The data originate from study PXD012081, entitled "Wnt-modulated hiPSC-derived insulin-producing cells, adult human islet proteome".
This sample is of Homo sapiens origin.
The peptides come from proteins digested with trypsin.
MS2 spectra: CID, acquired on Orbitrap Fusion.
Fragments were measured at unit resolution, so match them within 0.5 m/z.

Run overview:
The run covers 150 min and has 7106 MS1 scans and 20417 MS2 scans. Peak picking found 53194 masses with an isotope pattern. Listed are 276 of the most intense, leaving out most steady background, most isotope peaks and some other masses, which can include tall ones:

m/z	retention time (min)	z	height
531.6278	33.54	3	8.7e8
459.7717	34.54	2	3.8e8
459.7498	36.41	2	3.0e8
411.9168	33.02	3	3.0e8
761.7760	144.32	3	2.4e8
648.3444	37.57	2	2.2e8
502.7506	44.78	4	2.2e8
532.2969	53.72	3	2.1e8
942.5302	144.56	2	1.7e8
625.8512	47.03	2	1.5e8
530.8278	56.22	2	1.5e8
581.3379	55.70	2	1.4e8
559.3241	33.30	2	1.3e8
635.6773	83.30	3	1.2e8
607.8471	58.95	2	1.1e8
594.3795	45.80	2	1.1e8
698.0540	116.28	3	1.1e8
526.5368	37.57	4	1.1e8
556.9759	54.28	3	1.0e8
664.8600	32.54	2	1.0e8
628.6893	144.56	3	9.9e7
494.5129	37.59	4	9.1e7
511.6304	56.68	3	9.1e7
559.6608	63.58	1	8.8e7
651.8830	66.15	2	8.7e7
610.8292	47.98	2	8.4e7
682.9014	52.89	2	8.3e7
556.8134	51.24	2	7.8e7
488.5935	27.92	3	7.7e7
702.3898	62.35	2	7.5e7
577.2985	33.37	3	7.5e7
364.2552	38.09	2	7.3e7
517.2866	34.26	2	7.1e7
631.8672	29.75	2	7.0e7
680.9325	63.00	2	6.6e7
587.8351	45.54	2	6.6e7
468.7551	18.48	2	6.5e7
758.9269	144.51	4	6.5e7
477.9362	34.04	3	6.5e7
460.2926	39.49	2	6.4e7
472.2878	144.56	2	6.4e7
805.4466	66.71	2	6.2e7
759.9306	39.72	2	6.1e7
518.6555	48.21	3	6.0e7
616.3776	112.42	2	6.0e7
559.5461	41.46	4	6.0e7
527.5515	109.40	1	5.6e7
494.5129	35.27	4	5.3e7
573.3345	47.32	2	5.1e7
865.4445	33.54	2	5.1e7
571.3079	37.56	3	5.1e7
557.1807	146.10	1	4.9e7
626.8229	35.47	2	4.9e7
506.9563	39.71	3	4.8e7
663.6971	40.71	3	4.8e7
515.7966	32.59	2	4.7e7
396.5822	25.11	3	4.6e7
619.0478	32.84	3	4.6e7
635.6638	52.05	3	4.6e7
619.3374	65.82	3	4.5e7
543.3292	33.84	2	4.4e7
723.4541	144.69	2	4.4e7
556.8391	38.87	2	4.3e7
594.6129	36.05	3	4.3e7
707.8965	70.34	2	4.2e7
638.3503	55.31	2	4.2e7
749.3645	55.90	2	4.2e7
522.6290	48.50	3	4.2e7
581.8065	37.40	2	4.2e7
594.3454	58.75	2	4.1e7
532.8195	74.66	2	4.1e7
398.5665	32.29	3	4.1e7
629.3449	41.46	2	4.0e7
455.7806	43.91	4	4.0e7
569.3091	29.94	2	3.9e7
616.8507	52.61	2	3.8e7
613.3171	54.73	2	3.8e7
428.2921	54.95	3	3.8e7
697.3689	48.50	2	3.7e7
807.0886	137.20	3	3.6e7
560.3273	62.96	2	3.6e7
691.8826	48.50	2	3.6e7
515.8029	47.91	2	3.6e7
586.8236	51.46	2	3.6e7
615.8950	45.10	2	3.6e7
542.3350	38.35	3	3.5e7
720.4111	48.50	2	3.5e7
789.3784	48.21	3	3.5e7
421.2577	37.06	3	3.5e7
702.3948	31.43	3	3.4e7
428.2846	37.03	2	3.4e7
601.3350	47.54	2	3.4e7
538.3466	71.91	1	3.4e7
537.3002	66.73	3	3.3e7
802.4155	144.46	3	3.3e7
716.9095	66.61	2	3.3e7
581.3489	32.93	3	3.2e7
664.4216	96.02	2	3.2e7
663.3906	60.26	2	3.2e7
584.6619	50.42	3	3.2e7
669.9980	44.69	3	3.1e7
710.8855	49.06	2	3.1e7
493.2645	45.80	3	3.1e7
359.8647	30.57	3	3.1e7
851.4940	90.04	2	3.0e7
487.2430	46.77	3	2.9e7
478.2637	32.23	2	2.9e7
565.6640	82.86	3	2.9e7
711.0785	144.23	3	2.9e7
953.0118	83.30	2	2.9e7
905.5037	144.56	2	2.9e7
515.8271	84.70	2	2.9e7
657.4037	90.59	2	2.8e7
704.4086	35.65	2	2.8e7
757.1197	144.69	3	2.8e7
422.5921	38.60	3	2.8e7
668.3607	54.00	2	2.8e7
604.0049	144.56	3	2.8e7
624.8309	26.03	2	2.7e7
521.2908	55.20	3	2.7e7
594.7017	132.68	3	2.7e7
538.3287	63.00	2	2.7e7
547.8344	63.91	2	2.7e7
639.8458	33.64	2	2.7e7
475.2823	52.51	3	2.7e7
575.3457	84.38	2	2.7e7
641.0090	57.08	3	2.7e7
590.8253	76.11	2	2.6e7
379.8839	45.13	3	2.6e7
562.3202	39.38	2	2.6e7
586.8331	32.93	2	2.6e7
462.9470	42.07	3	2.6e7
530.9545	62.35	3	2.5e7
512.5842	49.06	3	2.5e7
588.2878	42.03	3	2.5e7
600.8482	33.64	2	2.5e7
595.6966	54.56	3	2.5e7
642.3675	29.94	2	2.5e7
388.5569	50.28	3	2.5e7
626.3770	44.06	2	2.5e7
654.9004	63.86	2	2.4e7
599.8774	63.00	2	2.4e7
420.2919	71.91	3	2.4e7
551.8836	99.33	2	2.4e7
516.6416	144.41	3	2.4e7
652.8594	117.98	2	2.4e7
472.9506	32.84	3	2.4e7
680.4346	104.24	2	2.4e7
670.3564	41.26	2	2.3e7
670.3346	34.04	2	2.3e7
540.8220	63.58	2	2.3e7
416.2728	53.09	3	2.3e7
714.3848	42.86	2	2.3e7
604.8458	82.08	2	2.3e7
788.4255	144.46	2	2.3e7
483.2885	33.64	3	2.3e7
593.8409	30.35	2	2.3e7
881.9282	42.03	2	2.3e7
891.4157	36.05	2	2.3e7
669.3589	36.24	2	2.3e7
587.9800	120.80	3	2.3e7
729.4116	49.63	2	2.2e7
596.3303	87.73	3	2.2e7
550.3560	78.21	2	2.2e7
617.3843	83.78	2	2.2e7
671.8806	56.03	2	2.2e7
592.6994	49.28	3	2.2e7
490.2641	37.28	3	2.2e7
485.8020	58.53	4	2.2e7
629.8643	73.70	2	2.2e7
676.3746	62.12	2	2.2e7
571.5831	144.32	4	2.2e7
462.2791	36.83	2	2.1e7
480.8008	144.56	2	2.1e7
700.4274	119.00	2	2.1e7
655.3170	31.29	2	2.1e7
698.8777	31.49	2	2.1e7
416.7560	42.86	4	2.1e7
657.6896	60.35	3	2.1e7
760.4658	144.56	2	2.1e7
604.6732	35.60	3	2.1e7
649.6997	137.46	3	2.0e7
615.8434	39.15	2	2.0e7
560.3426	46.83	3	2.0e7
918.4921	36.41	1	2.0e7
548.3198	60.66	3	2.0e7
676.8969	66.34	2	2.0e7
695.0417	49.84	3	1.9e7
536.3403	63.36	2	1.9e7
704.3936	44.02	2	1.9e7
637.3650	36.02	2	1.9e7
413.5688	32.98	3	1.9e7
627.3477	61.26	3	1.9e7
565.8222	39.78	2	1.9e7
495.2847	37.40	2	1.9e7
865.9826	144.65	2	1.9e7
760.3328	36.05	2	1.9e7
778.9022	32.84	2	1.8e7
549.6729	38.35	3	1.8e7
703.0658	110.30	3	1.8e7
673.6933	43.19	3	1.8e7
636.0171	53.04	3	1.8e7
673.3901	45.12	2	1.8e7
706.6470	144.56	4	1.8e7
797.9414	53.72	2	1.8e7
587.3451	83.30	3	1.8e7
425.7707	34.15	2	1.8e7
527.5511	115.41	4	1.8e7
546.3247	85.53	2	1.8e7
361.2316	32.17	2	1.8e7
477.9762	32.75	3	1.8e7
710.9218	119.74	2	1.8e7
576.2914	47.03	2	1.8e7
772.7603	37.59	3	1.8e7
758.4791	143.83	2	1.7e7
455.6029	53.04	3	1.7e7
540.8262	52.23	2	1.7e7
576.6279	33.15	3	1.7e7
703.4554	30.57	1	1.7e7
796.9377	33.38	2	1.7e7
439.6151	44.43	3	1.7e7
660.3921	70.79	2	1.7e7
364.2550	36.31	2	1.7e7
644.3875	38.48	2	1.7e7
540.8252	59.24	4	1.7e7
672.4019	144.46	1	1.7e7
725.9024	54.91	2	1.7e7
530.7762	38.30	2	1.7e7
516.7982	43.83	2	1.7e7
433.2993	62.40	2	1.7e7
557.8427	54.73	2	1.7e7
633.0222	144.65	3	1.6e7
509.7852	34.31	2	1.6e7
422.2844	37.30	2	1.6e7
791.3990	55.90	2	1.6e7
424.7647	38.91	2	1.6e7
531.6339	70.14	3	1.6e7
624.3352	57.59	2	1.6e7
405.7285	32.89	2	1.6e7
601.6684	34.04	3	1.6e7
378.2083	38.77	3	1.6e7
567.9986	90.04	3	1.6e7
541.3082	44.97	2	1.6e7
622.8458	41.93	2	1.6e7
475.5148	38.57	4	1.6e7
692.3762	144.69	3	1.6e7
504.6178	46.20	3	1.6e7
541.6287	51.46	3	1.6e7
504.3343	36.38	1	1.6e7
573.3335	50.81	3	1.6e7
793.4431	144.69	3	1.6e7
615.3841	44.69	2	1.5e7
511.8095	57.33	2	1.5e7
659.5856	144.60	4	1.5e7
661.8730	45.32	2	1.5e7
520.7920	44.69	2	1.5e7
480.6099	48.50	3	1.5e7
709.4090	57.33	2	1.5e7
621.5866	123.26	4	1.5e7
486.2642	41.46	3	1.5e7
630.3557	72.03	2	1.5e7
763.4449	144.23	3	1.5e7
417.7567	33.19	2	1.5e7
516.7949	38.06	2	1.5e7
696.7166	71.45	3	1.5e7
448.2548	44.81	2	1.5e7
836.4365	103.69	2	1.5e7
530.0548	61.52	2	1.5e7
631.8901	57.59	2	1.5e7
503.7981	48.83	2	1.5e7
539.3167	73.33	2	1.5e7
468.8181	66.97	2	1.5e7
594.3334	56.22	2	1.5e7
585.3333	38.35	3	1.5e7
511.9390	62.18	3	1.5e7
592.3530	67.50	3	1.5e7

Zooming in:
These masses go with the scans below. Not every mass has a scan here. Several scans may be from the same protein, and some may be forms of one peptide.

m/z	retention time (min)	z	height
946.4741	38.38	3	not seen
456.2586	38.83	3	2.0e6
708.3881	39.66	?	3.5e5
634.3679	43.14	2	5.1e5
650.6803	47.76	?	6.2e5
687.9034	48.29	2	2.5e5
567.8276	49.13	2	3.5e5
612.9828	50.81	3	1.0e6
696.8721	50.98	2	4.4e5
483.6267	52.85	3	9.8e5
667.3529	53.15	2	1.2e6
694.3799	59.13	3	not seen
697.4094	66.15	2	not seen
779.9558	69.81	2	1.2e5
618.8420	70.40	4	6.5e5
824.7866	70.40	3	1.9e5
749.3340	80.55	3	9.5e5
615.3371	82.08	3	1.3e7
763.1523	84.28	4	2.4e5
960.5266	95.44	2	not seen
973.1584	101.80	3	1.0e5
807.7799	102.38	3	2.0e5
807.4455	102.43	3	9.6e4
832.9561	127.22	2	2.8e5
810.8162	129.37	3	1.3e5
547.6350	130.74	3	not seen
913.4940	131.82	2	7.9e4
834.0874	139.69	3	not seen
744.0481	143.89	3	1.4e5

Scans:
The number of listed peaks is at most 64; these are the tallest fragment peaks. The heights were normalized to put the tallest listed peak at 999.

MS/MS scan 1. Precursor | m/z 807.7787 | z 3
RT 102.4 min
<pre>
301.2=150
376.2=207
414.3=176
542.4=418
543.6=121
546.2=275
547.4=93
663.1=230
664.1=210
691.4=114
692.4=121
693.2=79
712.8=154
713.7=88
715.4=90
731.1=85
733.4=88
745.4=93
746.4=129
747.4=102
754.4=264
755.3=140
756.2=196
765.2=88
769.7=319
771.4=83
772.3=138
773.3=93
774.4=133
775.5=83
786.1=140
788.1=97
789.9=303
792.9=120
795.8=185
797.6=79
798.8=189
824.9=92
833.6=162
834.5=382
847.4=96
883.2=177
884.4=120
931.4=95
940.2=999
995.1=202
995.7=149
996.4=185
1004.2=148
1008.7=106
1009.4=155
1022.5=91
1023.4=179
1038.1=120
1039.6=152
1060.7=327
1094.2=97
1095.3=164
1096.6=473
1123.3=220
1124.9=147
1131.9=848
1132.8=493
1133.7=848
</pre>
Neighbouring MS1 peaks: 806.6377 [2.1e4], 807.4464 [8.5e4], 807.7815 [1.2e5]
Match: (+229.16)-AIQPDELSSC(+57.02)GWNK(+229.16)K(+229.16) picked at isotope +1
Probability: 98%
From: Ras-specific guanine nucleotide-releasing factor RalGPS2 (RALGPS2, Q86X27)
Labelled peaks:
m/z 301.2: b1
m/z 376.2: y1
m/z 414.3: b2
m/z 542.4: b3 or b8^2+
m/z 712.8: y8^2+
m/z 733.4: y2
m/z 754.4: b5
m/z 755.3: b5 isotope
m/z 769.7: y9^2+
m/z 847.4: y3
m/z 940.2: y12^2+
m/z 996.4: b7
m/z 1004.2: y13^2+
m/z 1060.7: y14^2+

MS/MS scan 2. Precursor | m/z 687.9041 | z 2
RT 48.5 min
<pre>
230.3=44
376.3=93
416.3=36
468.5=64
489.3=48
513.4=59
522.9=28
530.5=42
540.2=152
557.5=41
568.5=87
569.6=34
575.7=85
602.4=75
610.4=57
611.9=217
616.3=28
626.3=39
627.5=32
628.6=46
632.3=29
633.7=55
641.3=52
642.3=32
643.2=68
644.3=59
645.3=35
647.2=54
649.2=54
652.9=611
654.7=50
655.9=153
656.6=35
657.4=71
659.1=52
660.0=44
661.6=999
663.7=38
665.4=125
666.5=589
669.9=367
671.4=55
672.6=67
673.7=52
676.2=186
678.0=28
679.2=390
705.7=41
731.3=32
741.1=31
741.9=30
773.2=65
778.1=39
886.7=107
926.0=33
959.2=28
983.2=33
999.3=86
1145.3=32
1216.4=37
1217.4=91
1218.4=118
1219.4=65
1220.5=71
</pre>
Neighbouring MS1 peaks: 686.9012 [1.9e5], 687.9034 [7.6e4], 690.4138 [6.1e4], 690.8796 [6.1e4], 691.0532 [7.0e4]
Match: (+229.16)-GENNELLK(+229.16)
Probability: 90%
From: Nitric oxide synthase 1 (NOS1, P29475)
Labelled peaks:
m/z 376.3: y1
m/z 416.3: b2
m/z 489.3: y2
m/z 602.4: y3
m/z 616.3: a4
m/z 626.3: b4-H2O
m/z 679.2: p-H2O^2+
m/z 731.3: y4
m/z 773.2: b5
m/z 999.3: b7

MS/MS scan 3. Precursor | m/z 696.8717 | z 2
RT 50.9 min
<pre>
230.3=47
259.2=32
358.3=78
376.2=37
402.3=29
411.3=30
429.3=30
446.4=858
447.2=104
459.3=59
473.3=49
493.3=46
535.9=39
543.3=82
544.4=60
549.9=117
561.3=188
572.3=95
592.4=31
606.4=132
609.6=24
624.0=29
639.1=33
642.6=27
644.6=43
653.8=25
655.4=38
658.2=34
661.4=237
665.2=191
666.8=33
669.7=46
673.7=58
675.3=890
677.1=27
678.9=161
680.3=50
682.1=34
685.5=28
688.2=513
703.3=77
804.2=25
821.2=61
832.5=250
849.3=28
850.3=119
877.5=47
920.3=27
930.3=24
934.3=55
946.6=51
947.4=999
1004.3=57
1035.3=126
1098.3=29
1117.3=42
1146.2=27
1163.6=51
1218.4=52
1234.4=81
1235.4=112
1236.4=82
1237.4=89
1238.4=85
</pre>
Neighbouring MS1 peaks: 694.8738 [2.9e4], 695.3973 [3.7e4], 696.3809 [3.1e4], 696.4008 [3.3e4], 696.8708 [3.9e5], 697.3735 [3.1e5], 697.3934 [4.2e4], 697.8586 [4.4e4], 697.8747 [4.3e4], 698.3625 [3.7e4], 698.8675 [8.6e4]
Match: (+229.16)-QTLMEN(+0.98)GITR
Probability: 99%
From: Phosphoinositide 3-kinase regulatory subunit 4 (PIK3R4, Q99570)
Labelled peaks:
m/z 259.2: y2-NH3
m/z 358.3: b1
m/z 411.3: y7^2+
m/z 429.3: y4-NH3
m/z 446.4: y4
m/z 447.2: y4 isotope
m/z 459.3: b2
m/z 543.3: y5-H2O
m/z 561.3: y5
m/z 572.3: b3
m/z 675.3: a4
m/z 685.5: b4-H2O
m/z 688.2: p-H2O^2+
m/z 703.3: b4
m/z 832.5: b5
m/z 930.3: b6-NH3
m/z 947.4: b6
m/z 1004.3: b7
m/z 1035.3: y9

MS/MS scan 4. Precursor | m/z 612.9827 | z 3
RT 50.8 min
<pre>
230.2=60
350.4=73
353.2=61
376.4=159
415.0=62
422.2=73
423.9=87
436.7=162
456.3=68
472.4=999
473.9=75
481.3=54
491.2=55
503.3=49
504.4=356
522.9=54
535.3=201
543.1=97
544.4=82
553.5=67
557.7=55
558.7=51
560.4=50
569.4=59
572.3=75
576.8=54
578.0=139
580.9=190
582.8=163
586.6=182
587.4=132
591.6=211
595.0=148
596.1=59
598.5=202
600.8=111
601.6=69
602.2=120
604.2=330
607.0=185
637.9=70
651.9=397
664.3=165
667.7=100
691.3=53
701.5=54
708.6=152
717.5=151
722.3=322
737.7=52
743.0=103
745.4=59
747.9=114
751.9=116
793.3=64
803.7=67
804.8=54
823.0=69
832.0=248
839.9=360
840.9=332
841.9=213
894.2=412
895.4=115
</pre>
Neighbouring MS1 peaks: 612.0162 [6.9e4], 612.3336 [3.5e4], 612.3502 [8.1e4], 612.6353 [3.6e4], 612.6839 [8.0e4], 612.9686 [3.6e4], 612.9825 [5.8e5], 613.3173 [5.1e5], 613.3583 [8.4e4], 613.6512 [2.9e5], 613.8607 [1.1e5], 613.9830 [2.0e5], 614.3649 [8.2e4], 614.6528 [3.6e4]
Match: (+229.16)-ILSREDTEEISC(+57.02)R
Probability: 99%
From: B-cell lymphoma/leukemia 10 (BCL10, O95999)
Labelled peaks:
m/z 350.4: b4^2+
m/z 422.2: y3
m/z 456.3: b2
m/z 472.4: b6^2+
m/z 522.9: b7^2+
m/z 535.3: y4
m/z 607.0: p-H2O^3+
m/z 651.9: b9^2+
m/z 664.3: y5
m/z 691.3: y11^2+
m/z 708.6: b10^2+
m/z 743.0: b11-H2O^2+
m/z 747.9: y12^2+
m/z 751.9: b11^2+
m/z 793.3: y6
m/z 832.0: b12^2+
m/z 894.2: y7

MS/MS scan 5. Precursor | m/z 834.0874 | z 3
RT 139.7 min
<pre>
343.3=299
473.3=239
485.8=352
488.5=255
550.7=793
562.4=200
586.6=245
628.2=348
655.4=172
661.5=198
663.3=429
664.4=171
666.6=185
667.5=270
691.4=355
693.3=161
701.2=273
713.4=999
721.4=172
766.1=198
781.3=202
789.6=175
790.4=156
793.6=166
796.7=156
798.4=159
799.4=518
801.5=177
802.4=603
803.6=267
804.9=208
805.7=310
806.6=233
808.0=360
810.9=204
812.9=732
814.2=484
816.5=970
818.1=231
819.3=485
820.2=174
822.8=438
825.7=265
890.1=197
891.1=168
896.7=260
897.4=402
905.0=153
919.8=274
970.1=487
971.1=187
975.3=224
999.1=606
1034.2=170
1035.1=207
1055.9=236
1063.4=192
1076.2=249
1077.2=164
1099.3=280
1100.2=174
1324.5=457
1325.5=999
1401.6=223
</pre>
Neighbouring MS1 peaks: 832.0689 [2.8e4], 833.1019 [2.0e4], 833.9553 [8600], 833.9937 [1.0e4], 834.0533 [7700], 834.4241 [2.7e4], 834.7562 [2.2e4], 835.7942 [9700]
Match: (+229.16)-FGNDGLHEPLDWAQEEGK(+229.16)
Probability: 99%
From: Pseudouridylate synthase 1 homolog (PUS1, Q9Y606)
Labelled peaks:
m/z 485.8: b7^2+
m/z 550.7: b8^2+ or y12-H2O^3+
m/z 562.4: y3
m/z 655.4: b10^2+
m/z 663.3: b4
m/z 664.4: b4 isotope
m/z 691.4: y4
m/z 701.2: y10^2+
m/z 766.1: y11^2+
m/z 805.7: b12^2+
m/z 819.3: y5
m/z 820.2: y5 isotope
m/z 919.8: y14^2+
m/z 970.1: b15^2+
m/z 1034.2: y16^2+
m/z 1063.4: b17^2+
m/z 1076.2: y7
m/z 1077.2: y7 isotope
m/z 1099.3: b8
m/z 1100.2: b8 isotope
m/z 1401.6: y10

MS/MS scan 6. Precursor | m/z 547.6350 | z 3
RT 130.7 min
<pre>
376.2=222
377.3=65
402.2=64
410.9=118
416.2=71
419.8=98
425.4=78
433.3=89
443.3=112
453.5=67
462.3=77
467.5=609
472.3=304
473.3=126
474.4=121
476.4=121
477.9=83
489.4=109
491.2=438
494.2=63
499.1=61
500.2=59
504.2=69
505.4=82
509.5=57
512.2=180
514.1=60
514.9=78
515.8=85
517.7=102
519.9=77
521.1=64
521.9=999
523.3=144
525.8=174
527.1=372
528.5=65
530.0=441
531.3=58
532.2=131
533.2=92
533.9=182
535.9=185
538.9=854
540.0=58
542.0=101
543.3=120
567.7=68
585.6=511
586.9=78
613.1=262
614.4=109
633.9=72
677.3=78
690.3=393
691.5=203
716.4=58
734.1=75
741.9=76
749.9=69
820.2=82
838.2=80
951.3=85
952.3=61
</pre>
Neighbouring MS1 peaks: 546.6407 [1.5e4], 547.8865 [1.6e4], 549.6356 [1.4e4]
Match: (+229.16)-TQEYSIFAPLSR
Probability: 90%
From: Low-density lipoprotein receptor-related protein 10 (LRP10, Q7Z4F1)
Labelled peaks:
m/z 402.2: y7^2+
m/z 467.5: b6-H2O^2+
m/z 472.3: y4
m/z 473.3: y4 isotope
m/z 476.4: b6^2+
m/z 527.1: y9^2+
m/z 543.3: y5
m/z 585.6: b8^2+
m/z 633.9: b9^2+
m/z 690.3: y6 or b10^2+
m/z 951.3: b6
m/z 952.3: b6 isotope

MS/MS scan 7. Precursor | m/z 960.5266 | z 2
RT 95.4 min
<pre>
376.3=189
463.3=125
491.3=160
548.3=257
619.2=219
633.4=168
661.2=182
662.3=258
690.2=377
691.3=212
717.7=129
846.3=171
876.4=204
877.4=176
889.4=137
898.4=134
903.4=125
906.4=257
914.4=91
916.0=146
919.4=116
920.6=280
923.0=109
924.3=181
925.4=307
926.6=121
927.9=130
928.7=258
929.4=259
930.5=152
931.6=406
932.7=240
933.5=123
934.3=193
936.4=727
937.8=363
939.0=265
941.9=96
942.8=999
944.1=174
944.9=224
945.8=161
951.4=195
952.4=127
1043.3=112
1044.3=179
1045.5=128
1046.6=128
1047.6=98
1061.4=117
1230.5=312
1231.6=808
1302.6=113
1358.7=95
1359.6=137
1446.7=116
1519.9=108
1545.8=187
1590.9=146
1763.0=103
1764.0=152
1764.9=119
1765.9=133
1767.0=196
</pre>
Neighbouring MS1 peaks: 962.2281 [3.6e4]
Match: (+229.16)-TAC(+57.02)GAPSGIC(+57.02)LQVK(+229.16)
Probability: 90%
From: Integrin alpha-6 (ITGA6, P23229)
Labelled peaks:
m/z 376.3: y1
m/z 619.2: b4
m/z 662.3: a5
m/z 690.2: b5
m/z 691.3: b5 isotope
m/z 876.4: y5
m/z 931.6: b8
m/z 932.7: b8 isotope
m/z 951.4: p-H2O^2+
m/z 1044.3: b9
m/z 1046.6: y7
m/z 1047.6: y7 isotope
m/z 1230.5: y9
m/z 1358.7: y11

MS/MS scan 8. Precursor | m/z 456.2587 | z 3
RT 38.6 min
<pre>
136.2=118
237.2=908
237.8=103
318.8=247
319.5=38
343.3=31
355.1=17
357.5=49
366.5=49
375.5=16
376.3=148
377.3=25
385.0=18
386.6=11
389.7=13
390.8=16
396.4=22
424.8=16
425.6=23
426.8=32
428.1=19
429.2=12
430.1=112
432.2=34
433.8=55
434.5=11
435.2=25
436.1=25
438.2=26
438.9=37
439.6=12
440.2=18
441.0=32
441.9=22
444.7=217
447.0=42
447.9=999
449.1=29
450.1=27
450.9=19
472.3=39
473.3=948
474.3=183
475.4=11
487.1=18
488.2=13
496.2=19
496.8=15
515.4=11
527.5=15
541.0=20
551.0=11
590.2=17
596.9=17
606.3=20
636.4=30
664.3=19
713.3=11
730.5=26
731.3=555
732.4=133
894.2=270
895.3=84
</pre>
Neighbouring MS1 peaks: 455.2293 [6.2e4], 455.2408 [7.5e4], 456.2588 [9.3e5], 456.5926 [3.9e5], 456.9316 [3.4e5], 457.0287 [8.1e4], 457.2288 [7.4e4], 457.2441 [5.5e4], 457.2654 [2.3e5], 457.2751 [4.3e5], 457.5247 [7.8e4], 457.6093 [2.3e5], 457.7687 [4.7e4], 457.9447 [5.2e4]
Match: (+229.16)-AVDSEYPK(+229.16)
Probability: 90%
From: Matrix metalloproteinase-14 (MMP14, P50281)
Labelled peaks:
m/z 136.2: immonium Y
m/z 237.2: y2^2+
m/z 318.8: y3^2+
m/z 366.5: b5^2+
m/z 376.3: y1
m/z 377.3: y1 isotope
m/z 426.8: y5^2+
m/z 438.9: b6-H2O^2+
m/z 447.9: b6^2+
m/z 473.3: y2
m/z 474.3: y2 isotope
m/z 636.4: y3
m/z 731.3: b5
m/z 732.4: b5 isotope
m/z 894.2: b6
m/z 895.3: b6 isotope

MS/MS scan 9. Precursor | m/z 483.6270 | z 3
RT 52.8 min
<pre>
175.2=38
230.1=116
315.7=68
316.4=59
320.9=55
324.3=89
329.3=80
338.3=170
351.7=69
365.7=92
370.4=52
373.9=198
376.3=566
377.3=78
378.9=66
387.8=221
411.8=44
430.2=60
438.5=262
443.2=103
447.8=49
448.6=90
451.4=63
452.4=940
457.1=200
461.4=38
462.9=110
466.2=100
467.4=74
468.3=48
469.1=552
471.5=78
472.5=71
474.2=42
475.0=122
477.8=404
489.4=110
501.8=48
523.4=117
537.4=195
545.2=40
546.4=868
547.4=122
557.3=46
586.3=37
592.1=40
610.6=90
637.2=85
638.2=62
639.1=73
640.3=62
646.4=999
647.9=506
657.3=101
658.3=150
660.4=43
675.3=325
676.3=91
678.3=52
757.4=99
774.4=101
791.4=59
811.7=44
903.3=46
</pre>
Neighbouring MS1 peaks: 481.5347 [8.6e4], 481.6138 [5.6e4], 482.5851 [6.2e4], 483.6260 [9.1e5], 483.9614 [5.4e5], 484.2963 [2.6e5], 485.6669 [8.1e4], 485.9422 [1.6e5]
Match: (+229.16)-RGMTVEGLK(+229.16)
Probability: 99%
From: Bifunctional glutamate/proline--tRNA ligase (EPRS1, P07814)
Labelled peaks:
m/z 329.3: b4-H2O^2+ or y4-H2O^2+
m/z 338.3: b4^2+ or y4^2+
m/z 376.3: y1
m/z 377.3: y1 isotope
m/z 387.8: y5^2+ or b5^2+
m/z 438.5: y6^2+
m/z 443.2: b2
m/z 452.4: b6^2+
m/z 477.8: p-H2O^3+
m/z 489.4: y2
m/z 523.4: y8-H2O^2+
m/z 537.4: b8^2+
m/z 546.4: y3
m/z 547.4: y3 isotope
m/z 557.3: b3-NH3
m/z 657.3: b4-H2O or y4-H2O
m/z 658.3: y4-NH3 or b4-NH3
m/z 675.3: y4 or b4
m/z 757.4: y5-NH3 or b5-NH3
m/z 774.4: y5 or b5
m/z 903.3: b6

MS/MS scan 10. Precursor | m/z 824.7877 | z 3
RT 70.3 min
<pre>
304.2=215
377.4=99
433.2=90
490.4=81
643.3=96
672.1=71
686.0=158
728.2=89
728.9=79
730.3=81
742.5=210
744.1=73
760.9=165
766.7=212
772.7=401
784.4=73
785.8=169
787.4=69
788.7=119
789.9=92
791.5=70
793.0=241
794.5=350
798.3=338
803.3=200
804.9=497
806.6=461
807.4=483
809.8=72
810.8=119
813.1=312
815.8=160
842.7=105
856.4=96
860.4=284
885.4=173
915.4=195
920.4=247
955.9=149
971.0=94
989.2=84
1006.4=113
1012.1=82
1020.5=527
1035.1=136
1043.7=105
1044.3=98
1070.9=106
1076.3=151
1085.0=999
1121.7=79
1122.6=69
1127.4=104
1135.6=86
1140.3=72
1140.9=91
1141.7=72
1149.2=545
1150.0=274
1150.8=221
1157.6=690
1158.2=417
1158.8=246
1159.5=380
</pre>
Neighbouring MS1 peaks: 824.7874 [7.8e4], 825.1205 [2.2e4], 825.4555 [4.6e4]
Match: (+229.16)-RQEIEQK(+229.16)LEVQAEEER
Probability: 99%
From: Pinin (PNN, Q9H307)
Labelled peaks:
m/z 304.2: y2
m/z 433.2: y3
m/z 643.3: b3
m/z 686.0: b7^2+
m/z 730.3: y10^2+
m/z 742.5: b8^2+
m/z 794.5: y11^2+
m/z 798.3: b9-H2O^2+
m/z 807.4: b9^2+
m/z 856.4: b10^2+
m/z 860.4: y7
m/z 885.4: b5
m/z 915.4: y13^2+
m/z 920.4: b11^2+
m/z 955.9: b12^2+
m/z 1020.5: b13^2+
m/z 1044.3: y15^2+
m/z 1076.3: b14-H2O^2+
m/z 1085.0: b14^2+
m/z 1150.0: b15^2+

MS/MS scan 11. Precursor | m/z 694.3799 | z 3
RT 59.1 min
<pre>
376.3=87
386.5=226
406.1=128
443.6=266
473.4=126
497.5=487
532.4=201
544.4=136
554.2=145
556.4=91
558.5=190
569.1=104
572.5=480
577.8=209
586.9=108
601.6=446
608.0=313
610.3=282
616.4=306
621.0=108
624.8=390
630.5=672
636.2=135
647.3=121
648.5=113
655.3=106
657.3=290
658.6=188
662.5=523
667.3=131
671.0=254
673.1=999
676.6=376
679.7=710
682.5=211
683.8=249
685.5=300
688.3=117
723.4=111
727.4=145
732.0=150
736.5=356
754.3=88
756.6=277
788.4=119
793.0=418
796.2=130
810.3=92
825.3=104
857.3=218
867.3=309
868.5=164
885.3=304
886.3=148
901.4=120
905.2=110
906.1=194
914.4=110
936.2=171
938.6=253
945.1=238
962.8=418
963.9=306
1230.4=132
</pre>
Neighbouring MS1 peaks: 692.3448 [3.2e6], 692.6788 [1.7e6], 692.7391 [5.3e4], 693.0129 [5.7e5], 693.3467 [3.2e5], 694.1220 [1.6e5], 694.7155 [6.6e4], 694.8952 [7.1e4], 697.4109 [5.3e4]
Match: (+229.16)-QRQEVGSEAGSLLPQPR
Probability: 99%
From: Transcription factor AP-2-beta (TFAP2B, Q92481)
Labelled peaks:
m/z 386.5: b4^2+
m/z 497.5: y4
m/z 572.5: b8^2+
m/z 577.8: y11^2+
m/z 608.0: b9^2+
m/z 610.3: y5
m/z 636.2: b10^2+
m/z 671.0: b11-H2O^2+
m/z 679.7: b11^2+
m/z 723.4: y6
m/z 727.4: b12-H2O^2+
m/z 736.5: b12^2+
m/z 793.0: b13^2+
m/z 810.3: y7
m/z 867.3: y8
m/z 938.6: y9
m/z 945.1: b16-H2O^2+

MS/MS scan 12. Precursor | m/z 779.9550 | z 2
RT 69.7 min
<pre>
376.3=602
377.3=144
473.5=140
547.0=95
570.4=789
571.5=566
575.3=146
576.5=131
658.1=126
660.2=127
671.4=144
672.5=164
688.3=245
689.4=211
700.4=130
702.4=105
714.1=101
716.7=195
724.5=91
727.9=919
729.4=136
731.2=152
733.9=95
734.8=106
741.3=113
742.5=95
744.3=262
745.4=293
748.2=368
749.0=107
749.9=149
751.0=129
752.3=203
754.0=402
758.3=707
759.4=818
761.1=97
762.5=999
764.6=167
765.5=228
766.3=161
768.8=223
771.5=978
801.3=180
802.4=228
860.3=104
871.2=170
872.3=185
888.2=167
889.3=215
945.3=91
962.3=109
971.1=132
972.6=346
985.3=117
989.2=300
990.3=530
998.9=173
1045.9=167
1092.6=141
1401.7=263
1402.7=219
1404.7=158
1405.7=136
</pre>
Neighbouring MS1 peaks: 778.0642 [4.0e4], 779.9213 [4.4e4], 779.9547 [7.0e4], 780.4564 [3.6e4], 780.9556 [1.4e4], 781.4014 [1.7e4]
Match: (+229.16)-GQC(+57.02)ILSTPPK(+229.16)
Probability: 99%
From: RAB6A-GEF complex partner protein 2 (RGP1, Q92546)
Labelled peaks:
m/z 376.3: y1
m/z 377.3: y1 isotope
m/z 473.5: y2
m/z 570.4: y3
m/z 575.3: b3
m/z 660.2: a4
m/z 671.4: y4
m/z 688.3: b4
m/z 758.3: y5
m/z 801.3: b5
m/z 871.2: y6 or b6-NH3
m/z 989.2: b7

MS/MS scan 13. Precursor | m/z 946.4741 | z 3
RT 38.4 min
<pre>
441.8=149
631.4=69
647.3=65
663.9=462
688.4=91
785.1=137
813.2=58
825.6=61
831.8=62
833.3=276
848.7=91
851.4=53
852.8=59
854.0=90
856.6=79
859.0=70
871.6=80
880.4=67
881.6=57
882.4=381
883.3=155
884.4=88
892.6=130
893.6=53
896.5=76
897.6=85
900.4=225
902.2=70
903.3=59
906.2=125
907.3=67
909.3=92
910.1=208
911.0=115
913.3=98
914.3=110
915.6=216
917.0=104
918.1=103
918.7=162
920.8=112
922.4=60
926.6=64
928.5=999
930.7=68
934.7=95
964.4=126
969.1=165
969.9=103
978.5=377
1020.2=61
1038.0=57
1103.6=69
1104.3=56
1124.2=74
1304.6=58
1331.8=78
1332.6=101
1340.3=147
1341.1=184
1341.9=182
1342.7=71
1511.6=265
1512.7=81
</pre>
Match: (+229.16)-NSC(+57.02)ATAGESC(+57.02)EDK(+229.16)SPPGPASK(+229.16)
Probability: 90%
From: Homeobox protein Hox-D3 (HOXD3, P31249)
Labelled peaks:
m/z 441.8: y7^2+
m/z 631.4: y4
m/z 663.9: y9^2+
m/z 688.4: y5
m/z 882.4: y7
m/z 883.3: y7 isotope
m/z 900.4: y13-H2O^2+
m/z 909.3: y13^2+
m/z 934.7: b13^2+
m/z 978.5: b14^2+
m/z 1038.0: y16^2+
m/z 1104.3: b17^2+
m/z 1124.2: y18^2+
m/z 1511.6: b12
m/z 1512.7: b12 isotope

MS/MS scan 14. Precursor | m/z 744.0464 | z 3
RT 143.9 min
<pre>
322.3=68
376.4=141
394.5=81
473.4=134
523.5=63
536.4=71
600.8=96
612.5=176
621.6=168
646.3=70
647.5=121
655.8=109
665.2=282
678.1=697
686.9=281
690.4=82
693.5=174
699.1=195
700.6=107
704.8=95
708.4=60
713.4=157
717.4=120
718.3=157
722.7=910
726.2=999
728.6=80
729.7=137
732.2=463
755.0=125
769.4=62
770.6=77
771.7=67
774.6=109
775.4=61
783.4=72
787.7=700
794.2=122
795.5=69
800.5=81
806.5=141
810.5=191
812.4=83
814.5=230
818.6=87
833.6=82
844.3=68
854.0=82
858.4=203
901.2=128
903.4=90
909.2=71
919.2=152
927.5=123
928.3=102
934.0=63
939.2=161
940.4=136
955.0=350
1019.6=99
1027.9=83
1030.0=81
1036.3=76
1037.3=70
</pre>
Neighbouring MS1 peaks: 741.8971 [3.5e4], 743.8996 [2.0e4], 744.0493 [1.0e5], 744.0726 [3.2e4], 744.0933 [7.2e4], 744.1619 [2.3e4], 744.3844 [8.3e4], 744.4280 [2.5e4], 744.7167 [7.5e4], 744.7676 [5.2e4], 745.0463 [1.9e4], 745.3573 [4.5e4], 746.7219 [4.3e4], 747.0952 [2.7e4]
Match: none found

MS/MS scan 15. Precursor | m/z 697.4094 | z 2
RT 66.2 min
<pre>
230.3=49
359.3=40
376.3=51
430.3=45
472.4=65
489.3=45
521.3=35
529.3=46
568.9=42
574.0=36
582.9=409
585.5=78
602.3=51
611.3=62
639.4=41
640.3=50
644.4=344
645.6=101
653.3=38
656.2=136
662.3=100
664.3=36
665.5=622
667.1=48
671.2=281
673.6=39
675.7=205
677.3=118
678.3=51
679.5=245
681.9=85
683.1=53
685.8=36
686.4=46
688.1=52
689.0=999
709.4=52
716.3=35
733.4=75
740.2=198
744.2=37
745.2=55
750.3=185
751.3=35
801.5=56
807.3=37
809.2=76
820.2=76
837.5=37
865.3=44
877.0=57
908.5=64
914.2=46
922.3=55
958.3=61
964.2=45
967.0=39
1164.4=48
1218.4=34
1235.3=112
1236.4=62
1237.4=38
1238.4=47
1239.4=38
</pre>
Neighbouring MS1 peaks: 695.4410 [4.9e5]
Match: (+229.16)-ELIMSNTK(+229.16)
Probability: 95%
From: Intersectin-2 (ITSN2, Q9NZM3)
Labelled peaks:
m/z 376.3: y1
m/z 472.4: b2
m/z 585.5: b3

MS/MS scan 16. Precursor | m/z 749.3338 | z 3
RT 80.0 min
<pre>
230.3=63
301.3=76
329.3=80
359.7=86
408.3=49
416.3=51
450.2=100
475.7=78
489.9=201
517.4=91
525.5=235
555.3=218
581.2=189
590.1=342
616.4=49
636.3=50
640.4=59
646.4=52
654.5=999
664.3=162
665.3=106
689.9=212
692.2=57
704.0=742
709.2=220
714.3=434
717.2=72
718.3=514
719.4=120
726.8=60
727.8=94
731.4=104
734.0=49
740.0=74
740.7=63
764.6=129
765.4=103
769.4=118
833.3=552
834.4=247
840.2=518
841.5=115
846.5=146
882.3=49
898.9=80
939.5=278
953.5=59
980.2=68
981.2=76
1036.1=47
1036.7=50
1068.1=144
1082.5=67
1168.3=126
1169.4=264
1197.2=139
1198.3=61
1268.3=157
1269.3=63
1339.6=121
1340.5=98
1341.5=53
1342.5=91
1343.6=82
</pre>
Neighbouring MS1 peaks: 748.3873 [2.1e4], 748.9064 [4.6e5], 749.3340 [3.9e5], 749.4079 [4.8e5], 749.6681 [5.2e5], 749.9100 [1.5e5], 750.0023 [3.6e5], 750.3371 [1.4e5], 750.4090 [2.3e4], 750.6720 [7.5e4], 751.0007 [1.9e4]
Match: (+229.16)-TSHYPYAEEVMQMC(+57.02)DR
Probability: 99%
From: Beta-glucuronidase (GUSB, P08236)
Labelled peaks:
m/z 359.7: b4^2+
m/z 408.3: b5^2+
m/z 450.2: y3
m/z 489.9: b6^2+
m/z 525.5: b7^2+
m/z 555.3: b3
m/z 581.2: y4
m/z 590.1: b8^2+
m/z 654.5: b9^2+
m/z 692.2: y5-NH3
m/z 704.0: b10^2+
m/z 709.2: y5
m/z 718.3: b4
m/z 719.4: b4 isotope
m/z 764.6: y12^2+
m/z 769.4: b11^2+
m/z 833.3: b12^2+
m/z 840.2: y6
m/z 846.5: y13^2+
m/z 898.9: b13^2+
m/z 939.5: y7
m/z 1036.7: b15^2+
m/z 1068.1: y8
m/z 1197.2: y9
m/z 1198.3: y9 isotope
m/z 1268.3: y10
m/z 1269.3: y10 isotope

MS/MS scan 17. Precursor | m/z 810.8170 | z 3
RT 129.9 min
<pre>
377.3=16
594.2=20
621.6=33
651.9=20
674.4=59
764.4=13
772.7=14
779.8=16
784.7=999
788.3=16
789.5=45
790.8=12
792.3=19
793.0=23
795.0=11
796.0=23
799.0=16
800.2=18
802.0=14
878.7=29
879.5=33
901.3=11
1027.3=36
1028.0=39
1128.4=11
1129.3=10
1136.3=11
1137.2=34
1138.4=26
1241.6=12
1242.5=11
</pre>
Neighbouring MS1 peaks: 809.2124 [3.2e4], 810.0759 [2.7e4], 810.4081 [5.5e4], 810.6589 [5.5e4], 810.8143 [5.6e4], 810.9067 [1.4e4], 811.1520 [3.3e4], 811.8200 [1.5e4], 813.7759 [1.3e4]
Match: (+229.16)-FPQALTSNTPLK(+229.16)PSNK(+229.16)
Probability: 90%
From: Inner nuclear membrane protein Man1 (LEMD3, Q9Y2U8)
Labelled peaks:
m/z 621.6: y7^2+
m/z 674.4: y4

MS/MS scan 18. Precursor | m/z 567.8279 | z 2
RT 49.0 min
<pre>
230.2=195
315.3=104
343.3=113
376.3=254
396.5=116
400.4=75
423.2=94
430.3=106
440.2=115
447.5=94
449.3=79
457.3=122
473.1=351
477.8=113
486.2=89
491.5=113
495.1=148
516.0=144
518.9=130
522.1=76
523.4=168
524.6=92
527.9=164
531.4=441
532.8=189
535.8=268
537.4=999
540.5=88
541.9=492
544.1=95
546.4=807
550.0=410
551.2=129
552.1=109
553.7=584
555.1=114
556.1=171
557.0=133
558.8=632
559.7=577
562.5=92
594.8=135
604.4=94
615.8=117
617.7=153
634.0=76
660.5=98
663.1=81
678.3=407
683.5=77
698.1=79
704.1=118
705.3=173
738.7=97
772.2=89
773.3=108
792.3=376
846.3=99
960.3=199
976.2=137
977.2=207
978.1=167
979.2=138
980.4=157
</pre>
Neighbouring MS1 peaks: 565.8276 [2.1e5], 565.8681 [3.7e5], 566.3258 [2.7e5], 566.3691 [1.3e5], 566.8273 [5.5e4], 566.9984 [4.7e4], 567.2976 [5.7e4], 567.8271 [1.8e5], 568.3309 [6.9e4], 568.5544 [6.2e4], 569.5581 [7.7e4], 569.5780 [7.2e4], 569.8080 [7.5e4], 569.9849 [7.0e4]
Match: (+229.16)-LSTFPANR
Probability: 99%
From: Ubiquitin-conjugating enzyme E2 variant 3 (UEVLD, Q8IX04)
Labelled peaks:
m/z 315.3: a1
m/z 343.3: b1
m/z 430.3: b2
m/z 457.3: y4
m/z 531.4: b3
m/z 558.8: p-H2O^2+
m/z 604.4: y5
m/z 678.3: b4
m/z 705.3: y6
m/z 792.3: y7
m/z 846.3: b6
m/z 960.3: b7

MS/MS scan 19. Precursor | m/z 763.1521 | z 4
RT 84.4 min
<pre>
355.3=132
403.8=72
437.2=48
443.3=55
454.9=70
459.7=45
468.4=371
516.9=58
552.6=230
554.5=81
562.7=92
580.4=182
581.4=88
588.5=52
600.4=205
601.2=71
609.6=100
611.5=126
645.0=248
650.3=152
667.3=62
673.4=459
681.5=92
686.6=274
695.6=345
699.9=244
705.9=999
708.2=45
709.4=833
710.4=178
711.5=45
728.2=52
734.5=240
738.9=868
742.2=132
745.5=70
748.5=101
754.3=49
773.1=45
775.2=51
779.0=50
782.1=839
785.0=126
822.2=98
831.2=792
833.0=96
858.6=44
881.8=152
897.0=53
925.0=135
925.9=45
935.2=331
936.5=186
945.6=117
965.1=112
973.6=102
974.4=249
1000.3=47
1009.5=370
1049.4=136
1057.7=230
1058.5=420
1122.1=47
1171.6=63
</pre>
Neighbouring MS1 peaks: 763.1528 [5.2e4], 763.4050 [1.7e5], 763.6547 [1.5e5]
Match: (+229.16)-VNHEPEPAGGATPGATLPK(+229.16)S(+79.97)PSQLR
Probability: 90%
From: Myc box-dependent-interacting protein 1 (BIN1, O00499)
Labelled peaks:
m/z 355.3: b4^2+
m/z 403.8: b5^2+
m/z 443.3: b2
m/z 468.4: b6^2+
m/z 516.9: b7^2+
m/z 552.6: b8^2+
m/z 554.5: y13^3+
m/z 580.4: b3
m/z 581.4: b3 isotope
m/z 600.4: y5
m/z 601.2: y5 isotope
m/z 609.6: b10^2+
m/z 611.5: y8^2+
m/z 645.0: b11^2+
m/z 673.4: y18^3+ or y19-H3PO4^3+
m/z 686.6: b12-H2O^2+
m/z 695.6: b12^2+
m/z 705.9: y19^3+
m/z 709.4: b4
m/z 710.4: b4 isotope
m/z 738.9: p-H3PO4^4+
m/z 782.1: y13-H3PO4^2+ or y12^2+
m/z 831.2: y13^2+
m/z 858.6: b16^2+
m/z 881.8: y14^2+
m/z 925.0: y17-H3PO4^2+
m/z 935.2: b6
m/z 945.6: y16^2+
m/z 965.1: y17-H2O^2+
m/z 974.4: y17^2+
m/z 1009.5: y18^2+
m/z 1058.5: y19^2+
m/z 1122.1: y21-H3PO4^2+

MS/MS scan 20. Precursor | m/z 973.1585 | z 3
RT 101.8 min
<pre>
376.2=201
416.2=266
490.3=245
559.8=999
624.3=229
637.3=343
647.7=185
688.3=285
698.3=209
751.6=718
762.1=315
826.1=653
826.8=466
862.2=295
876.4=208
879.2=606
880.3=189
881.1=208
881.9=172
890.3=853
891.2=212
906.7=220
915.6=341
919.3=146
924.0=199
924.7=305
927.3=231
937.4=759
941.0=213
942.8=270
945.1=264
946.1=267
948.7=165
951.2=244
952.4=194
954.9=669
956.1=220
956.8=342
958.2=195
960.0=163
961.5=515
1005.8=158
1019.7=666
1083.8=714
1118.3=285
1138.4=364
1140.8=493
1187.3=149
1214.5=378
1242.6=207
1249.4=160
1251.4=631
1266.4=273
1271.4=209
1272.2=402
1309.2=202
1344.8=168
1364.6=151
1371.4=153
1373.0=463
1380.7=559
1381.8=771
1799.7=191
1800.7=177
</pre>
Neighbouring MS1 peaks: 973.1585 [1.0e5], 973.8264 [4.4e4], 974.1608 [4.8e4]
Match: (+229.16)-ADETK(+229.16)DEQFEQC(+57.02)VQNFNK(+229.16)
Probability: 99%
From: Myc box-dependent-interacting protein 1 (BIN1, O00499)
Labelled peaks:
m/z 376.2: y1
m/z 416.2: b2
m/z 490.3: y2
m/z 559.8: b6^2+
m/z 624.3: b7^2+
m/z 637.3: y3
m/z 688.3: b8^2+
m/z 698.3: y9^2+
m/z 751.6: y4
m/z 762.1: b9^2+
m/z 826.1: b10^2+
m/z 879.2: y5
m/z 880.3: y5 isotope
m/z 890.3: b11^2+
m/z 958.2: y13^2+
m/z 961.5: b12-H2O^2+ or y6-NH3
m/z 1019.7: b13^2+
m/z 1083.8: b14^2+
m/z 1118.3: b6
m/z 1138.4: y7
m/z 1140.8: b15^2+
m/z 1187.3: y15^2+
m/z 1214.5: b16^2+
m/z 1242.6: y16-H2O^2+
m/z 1251.4: y16^2+
m/z 1266.4: y8
m/z 1271.4: b17^2+
m/z 1309.2: y17^2+
m/z 1799.7: y12
m/z 1800.7: y12 isotope

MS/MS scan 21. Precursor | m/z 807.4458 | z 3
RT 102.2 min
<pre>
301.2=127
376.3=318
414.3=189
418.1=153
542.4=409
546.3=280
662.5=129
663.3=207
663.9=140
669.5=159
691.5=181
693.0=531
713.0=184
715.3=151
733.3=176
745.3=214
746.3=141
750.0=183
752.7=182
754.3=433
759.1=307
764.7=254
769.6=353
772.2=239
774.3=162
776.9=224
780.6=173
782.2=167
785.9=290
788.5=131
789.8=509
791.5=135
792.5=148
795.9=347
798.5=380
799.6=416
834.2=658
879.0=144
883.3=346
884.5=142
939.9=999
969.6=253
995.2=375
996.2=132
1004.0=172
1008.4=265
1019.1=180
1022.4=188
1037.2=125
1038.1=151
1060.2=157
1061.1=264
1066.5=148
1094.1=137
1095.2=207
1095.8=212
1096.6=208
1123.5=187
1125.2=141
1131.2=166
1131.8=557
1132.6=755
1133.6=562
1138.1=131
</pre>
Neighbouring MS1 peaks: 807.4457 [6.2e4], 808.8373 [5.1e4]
Match: (+229.16)-AIQPDELSSC(+57.02)GWNK(+229.16)K(+229.16)
Probability: 99%
From: Ras-specific guanine nucleotide-releasing factor RalGPS2 (RALGPS2, Q86X27)
Labelled peaks:
m/z 301.2: b1
m/z 376.3: y1
m/z 414.3: b2
m/z 542.4: b3 or b8^2+
m/z 669.5: y7^2+
m/z 713.0: y8^2+
m/z 733.3: y2
m/z 754.3: b5
m/z 769.6: y9^2+
m/z 834.2: y10^2+
m/z 883.3: b6
m/z 939.9: y12^2+
m/z 1004.0: y13^2+

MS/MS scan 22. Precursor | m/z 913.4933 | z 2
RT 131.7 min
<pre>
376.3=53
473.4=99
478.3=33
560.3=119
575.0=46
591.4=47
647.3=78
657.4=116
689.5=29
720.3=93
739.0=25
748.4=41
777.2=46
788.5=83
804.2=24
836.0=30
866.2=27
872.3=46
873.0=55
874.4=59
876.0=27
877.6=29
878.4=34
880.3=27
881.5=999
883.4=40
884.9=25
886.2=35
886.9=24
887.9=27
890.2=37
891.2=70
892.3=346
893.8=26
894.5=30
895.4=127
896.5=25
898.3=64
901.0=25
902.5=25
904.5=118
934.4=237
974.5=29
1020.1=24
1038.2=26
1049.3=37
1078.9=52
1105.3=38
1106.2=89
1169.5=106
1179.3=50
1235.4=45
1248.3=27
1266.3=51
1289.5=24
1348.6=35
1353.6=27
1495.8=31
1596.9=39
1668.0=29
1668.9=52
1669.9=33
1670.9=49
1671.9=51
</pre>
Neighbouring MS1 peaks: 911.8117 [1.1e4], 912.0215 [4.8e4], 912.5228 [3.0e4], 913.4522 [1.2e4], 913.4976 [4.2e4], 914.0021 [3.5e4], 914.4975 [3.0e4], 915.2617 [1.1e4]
Match: (+229.16)-TFLEGDWTSPSK(+229.16)
Probability: 98%
From: Putative RNA-binding protein 15B (RBM15B, Q8NDT2)
Labelled peaks:
m/z 376.3: y1
m/z 478.3: b2
m/z 560.3: y3
m/z 591.4: b3
m/z 647.3: y4
m/z 720.3: b4
m/z 777.2: b5
m/z 874.4: b6-H2O
m/z 892.3: b6
m/z 904.5: p-H2O^2+
m/z 934.4: y6
m/z 1049.3: y7
m/z 1106.2: y8
m/z 1235.4: y9
m/z 1266.3: b9
m/z 1348.6: y10
m/z 1495.8: y11

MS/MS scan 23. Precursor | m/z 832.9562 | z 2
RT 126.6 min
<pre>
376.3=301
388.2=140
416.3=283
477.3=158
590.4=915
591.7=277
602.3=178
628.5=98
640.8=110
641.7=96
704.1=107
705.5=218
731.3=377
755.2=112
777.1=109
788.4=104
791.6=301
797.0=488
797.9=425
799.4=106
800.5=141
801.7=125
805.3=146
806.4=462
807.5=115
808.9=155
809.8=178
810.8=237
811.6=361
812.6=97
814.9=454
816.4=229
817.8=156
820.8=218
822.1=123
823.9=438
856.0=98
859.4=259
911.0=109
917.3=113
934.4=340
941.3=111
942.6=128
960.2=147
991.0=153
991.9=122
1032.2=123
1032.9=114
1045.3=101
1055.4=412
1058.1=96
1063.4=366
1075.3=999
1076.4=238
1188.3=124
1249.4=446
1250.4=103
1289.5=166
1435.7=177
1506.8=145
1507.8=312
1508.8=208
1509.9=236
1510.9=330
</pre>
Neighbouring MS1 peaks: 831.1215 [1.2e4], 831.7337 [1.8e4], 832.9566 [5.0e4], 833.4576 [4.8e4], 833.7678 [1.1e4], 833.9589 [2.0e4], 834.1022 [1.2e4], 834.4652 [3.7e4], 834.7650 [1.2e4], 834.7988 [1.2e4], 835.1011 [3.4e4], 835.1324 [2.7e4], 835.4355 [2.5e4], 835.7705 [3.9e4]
Match: (+229.16)-WWEQTDLTK(+229.16)
Probability: 99%
From: Leucine-rich repeat-containing protein 40 (LRRC40, Q9H9A6)
Labelled peaks:
m/z 376.3: y1
m/z 388.2: a1
m/z 416.3: b1
m/z 477.3: y2
m/z 590.4: y3
m/z 602.3: b2
m/z 705.5: y4
m/z 731.3: b3
m/z 788.4: y5-H2O
m/z 806.4: y5
m/z 807.5: y5 isotope
m/z 823.9: p-H2O^2+
m/z 859.4: b4
m/z 934.4: y6
m/z 1063.4: y7
m/z 1075.3: b6
m/z 1076.4: b6 isotope
m/z 1188.3: b7
m/z 1249.4: y8
m/z 1250.4: y8 isotope
m/z 1289.5: b8

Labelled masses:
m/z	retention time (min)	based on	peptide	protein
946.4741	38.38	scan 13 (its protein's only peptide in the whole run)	(+229.16)-NSC(+57.02)ATAGESC(+57.02)EDK(+229.16)SPPGPASK(+229.16)	HOXD3 (rests on one peptide)
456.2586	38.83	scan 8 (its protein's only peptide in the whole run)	(+229.16)-AVDSEYPK(+229.16)	MMP14 (rests on one peptide)
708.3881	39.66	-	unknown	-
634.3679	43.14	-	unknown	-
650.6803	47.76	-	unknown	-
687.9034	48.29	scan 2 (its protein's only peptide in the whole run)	(+229.16)-GENNELLK(+229.16)	NOS1 (rests on one peptide)
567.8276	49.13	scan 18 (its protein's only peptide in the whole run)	(+229.16)-LSTFPANR	UEVLD (rests on one peptide)
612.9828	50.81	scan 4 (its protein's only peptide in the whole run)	(+229.16)-ILSREDTEEISC(+57.02)R	BCL10 (rests on one peptide)
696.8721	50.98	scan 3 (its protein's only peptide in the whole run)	(+229.16)-QTLMEN(+0.98)GITR	PIK3R4 (rests on one peptide)
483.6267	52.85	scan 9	(+229.16)-RGMTVEGLK(+229.16)	EPRS1
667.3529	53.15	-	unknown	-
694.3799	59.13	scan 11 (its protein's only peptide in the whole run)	(+229.16)-QRQEVGSEAGSLLPQPR	TFAP2B (rests on one peptide)
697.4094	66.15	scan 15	(+229.16)-ELIMSNTK(+229.16)	ITSN2
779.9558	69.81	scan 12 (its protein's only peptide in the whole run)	(+229.16)-GQC(+57.02)ILSTPPK(+229.16)	RGP1 (rests on one peptide)
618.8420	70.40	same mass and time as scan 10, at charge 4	(+229.16)-RQEIEQK(+229.16)LEVQAEEER	PNN
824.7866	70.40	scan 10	(+229.16)-RQEIEQK(+229.16)LEVQAEEER	PNN
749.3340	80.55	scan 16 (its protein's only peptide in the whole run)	(+229.16)-TSHYPYAEEVMQMC(+57.02)DR	GUSB (rests on one peptide)
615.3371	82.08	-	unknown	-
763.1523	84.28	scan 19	(+229.16)-VNHEPEPAGGATPGATLPK(+229.16)S(+79.97)PSQLR	BIN1
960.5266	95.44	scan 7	(+229.16)-TAC(+57.02)GAPSGIC(+57.02)LQVK(+229.16)	ITGA6
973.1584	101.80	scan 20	(+229.16)-ADETK(+229.16)DEQFEQC(+57.02)VQNFNK(+229.16)	BIN1
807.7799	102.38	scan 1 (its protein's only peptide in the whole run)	(+229.16)-AIQPDELSSC(+57.02)GWNK(+229.16)K(+229.16) picked at isotope +1	RALGPS2 (rests on one peptide)
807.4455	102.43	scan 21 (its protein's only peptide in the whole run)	(+229.16)-AIQPDELSSC(+57.02)GWNK(+229.16)K(+229.16)	RALGPS2 (rests on one peptide)
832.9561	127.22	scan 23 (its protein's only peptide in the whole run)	(+229.16)-WWEQTDLTK(+229.16)	LRRC40 (rests on one peptide)
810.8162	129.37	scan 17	(+229.16)-FPQALTSNTPLK(+229.16)PSNK(+229.16)	LEMD3
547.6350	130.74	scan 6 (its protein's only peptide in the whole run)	(+229.16)-TQEYSIFAPLSR	LRP10 (rests on one peptide)
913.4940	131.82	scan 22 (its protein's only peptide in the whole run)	(+229.16)-TFLEGDWTSPSK(+229.16)	RBM15B (rests on one peptide)
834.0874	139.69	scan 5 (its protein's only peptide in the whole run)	(+229.16)-FGNDGLHEPLDWAQEEGK(+229.16)	PUS1 (rests on one peptide)
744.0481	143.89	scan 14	unknown	-

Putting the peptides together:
- Scans 19 and 20: 2 peptides of Myc box-dependent-interacting protein 1 (BIN1, O00499). These scans cover residues 36-53 and 312-336 of its 593 residues.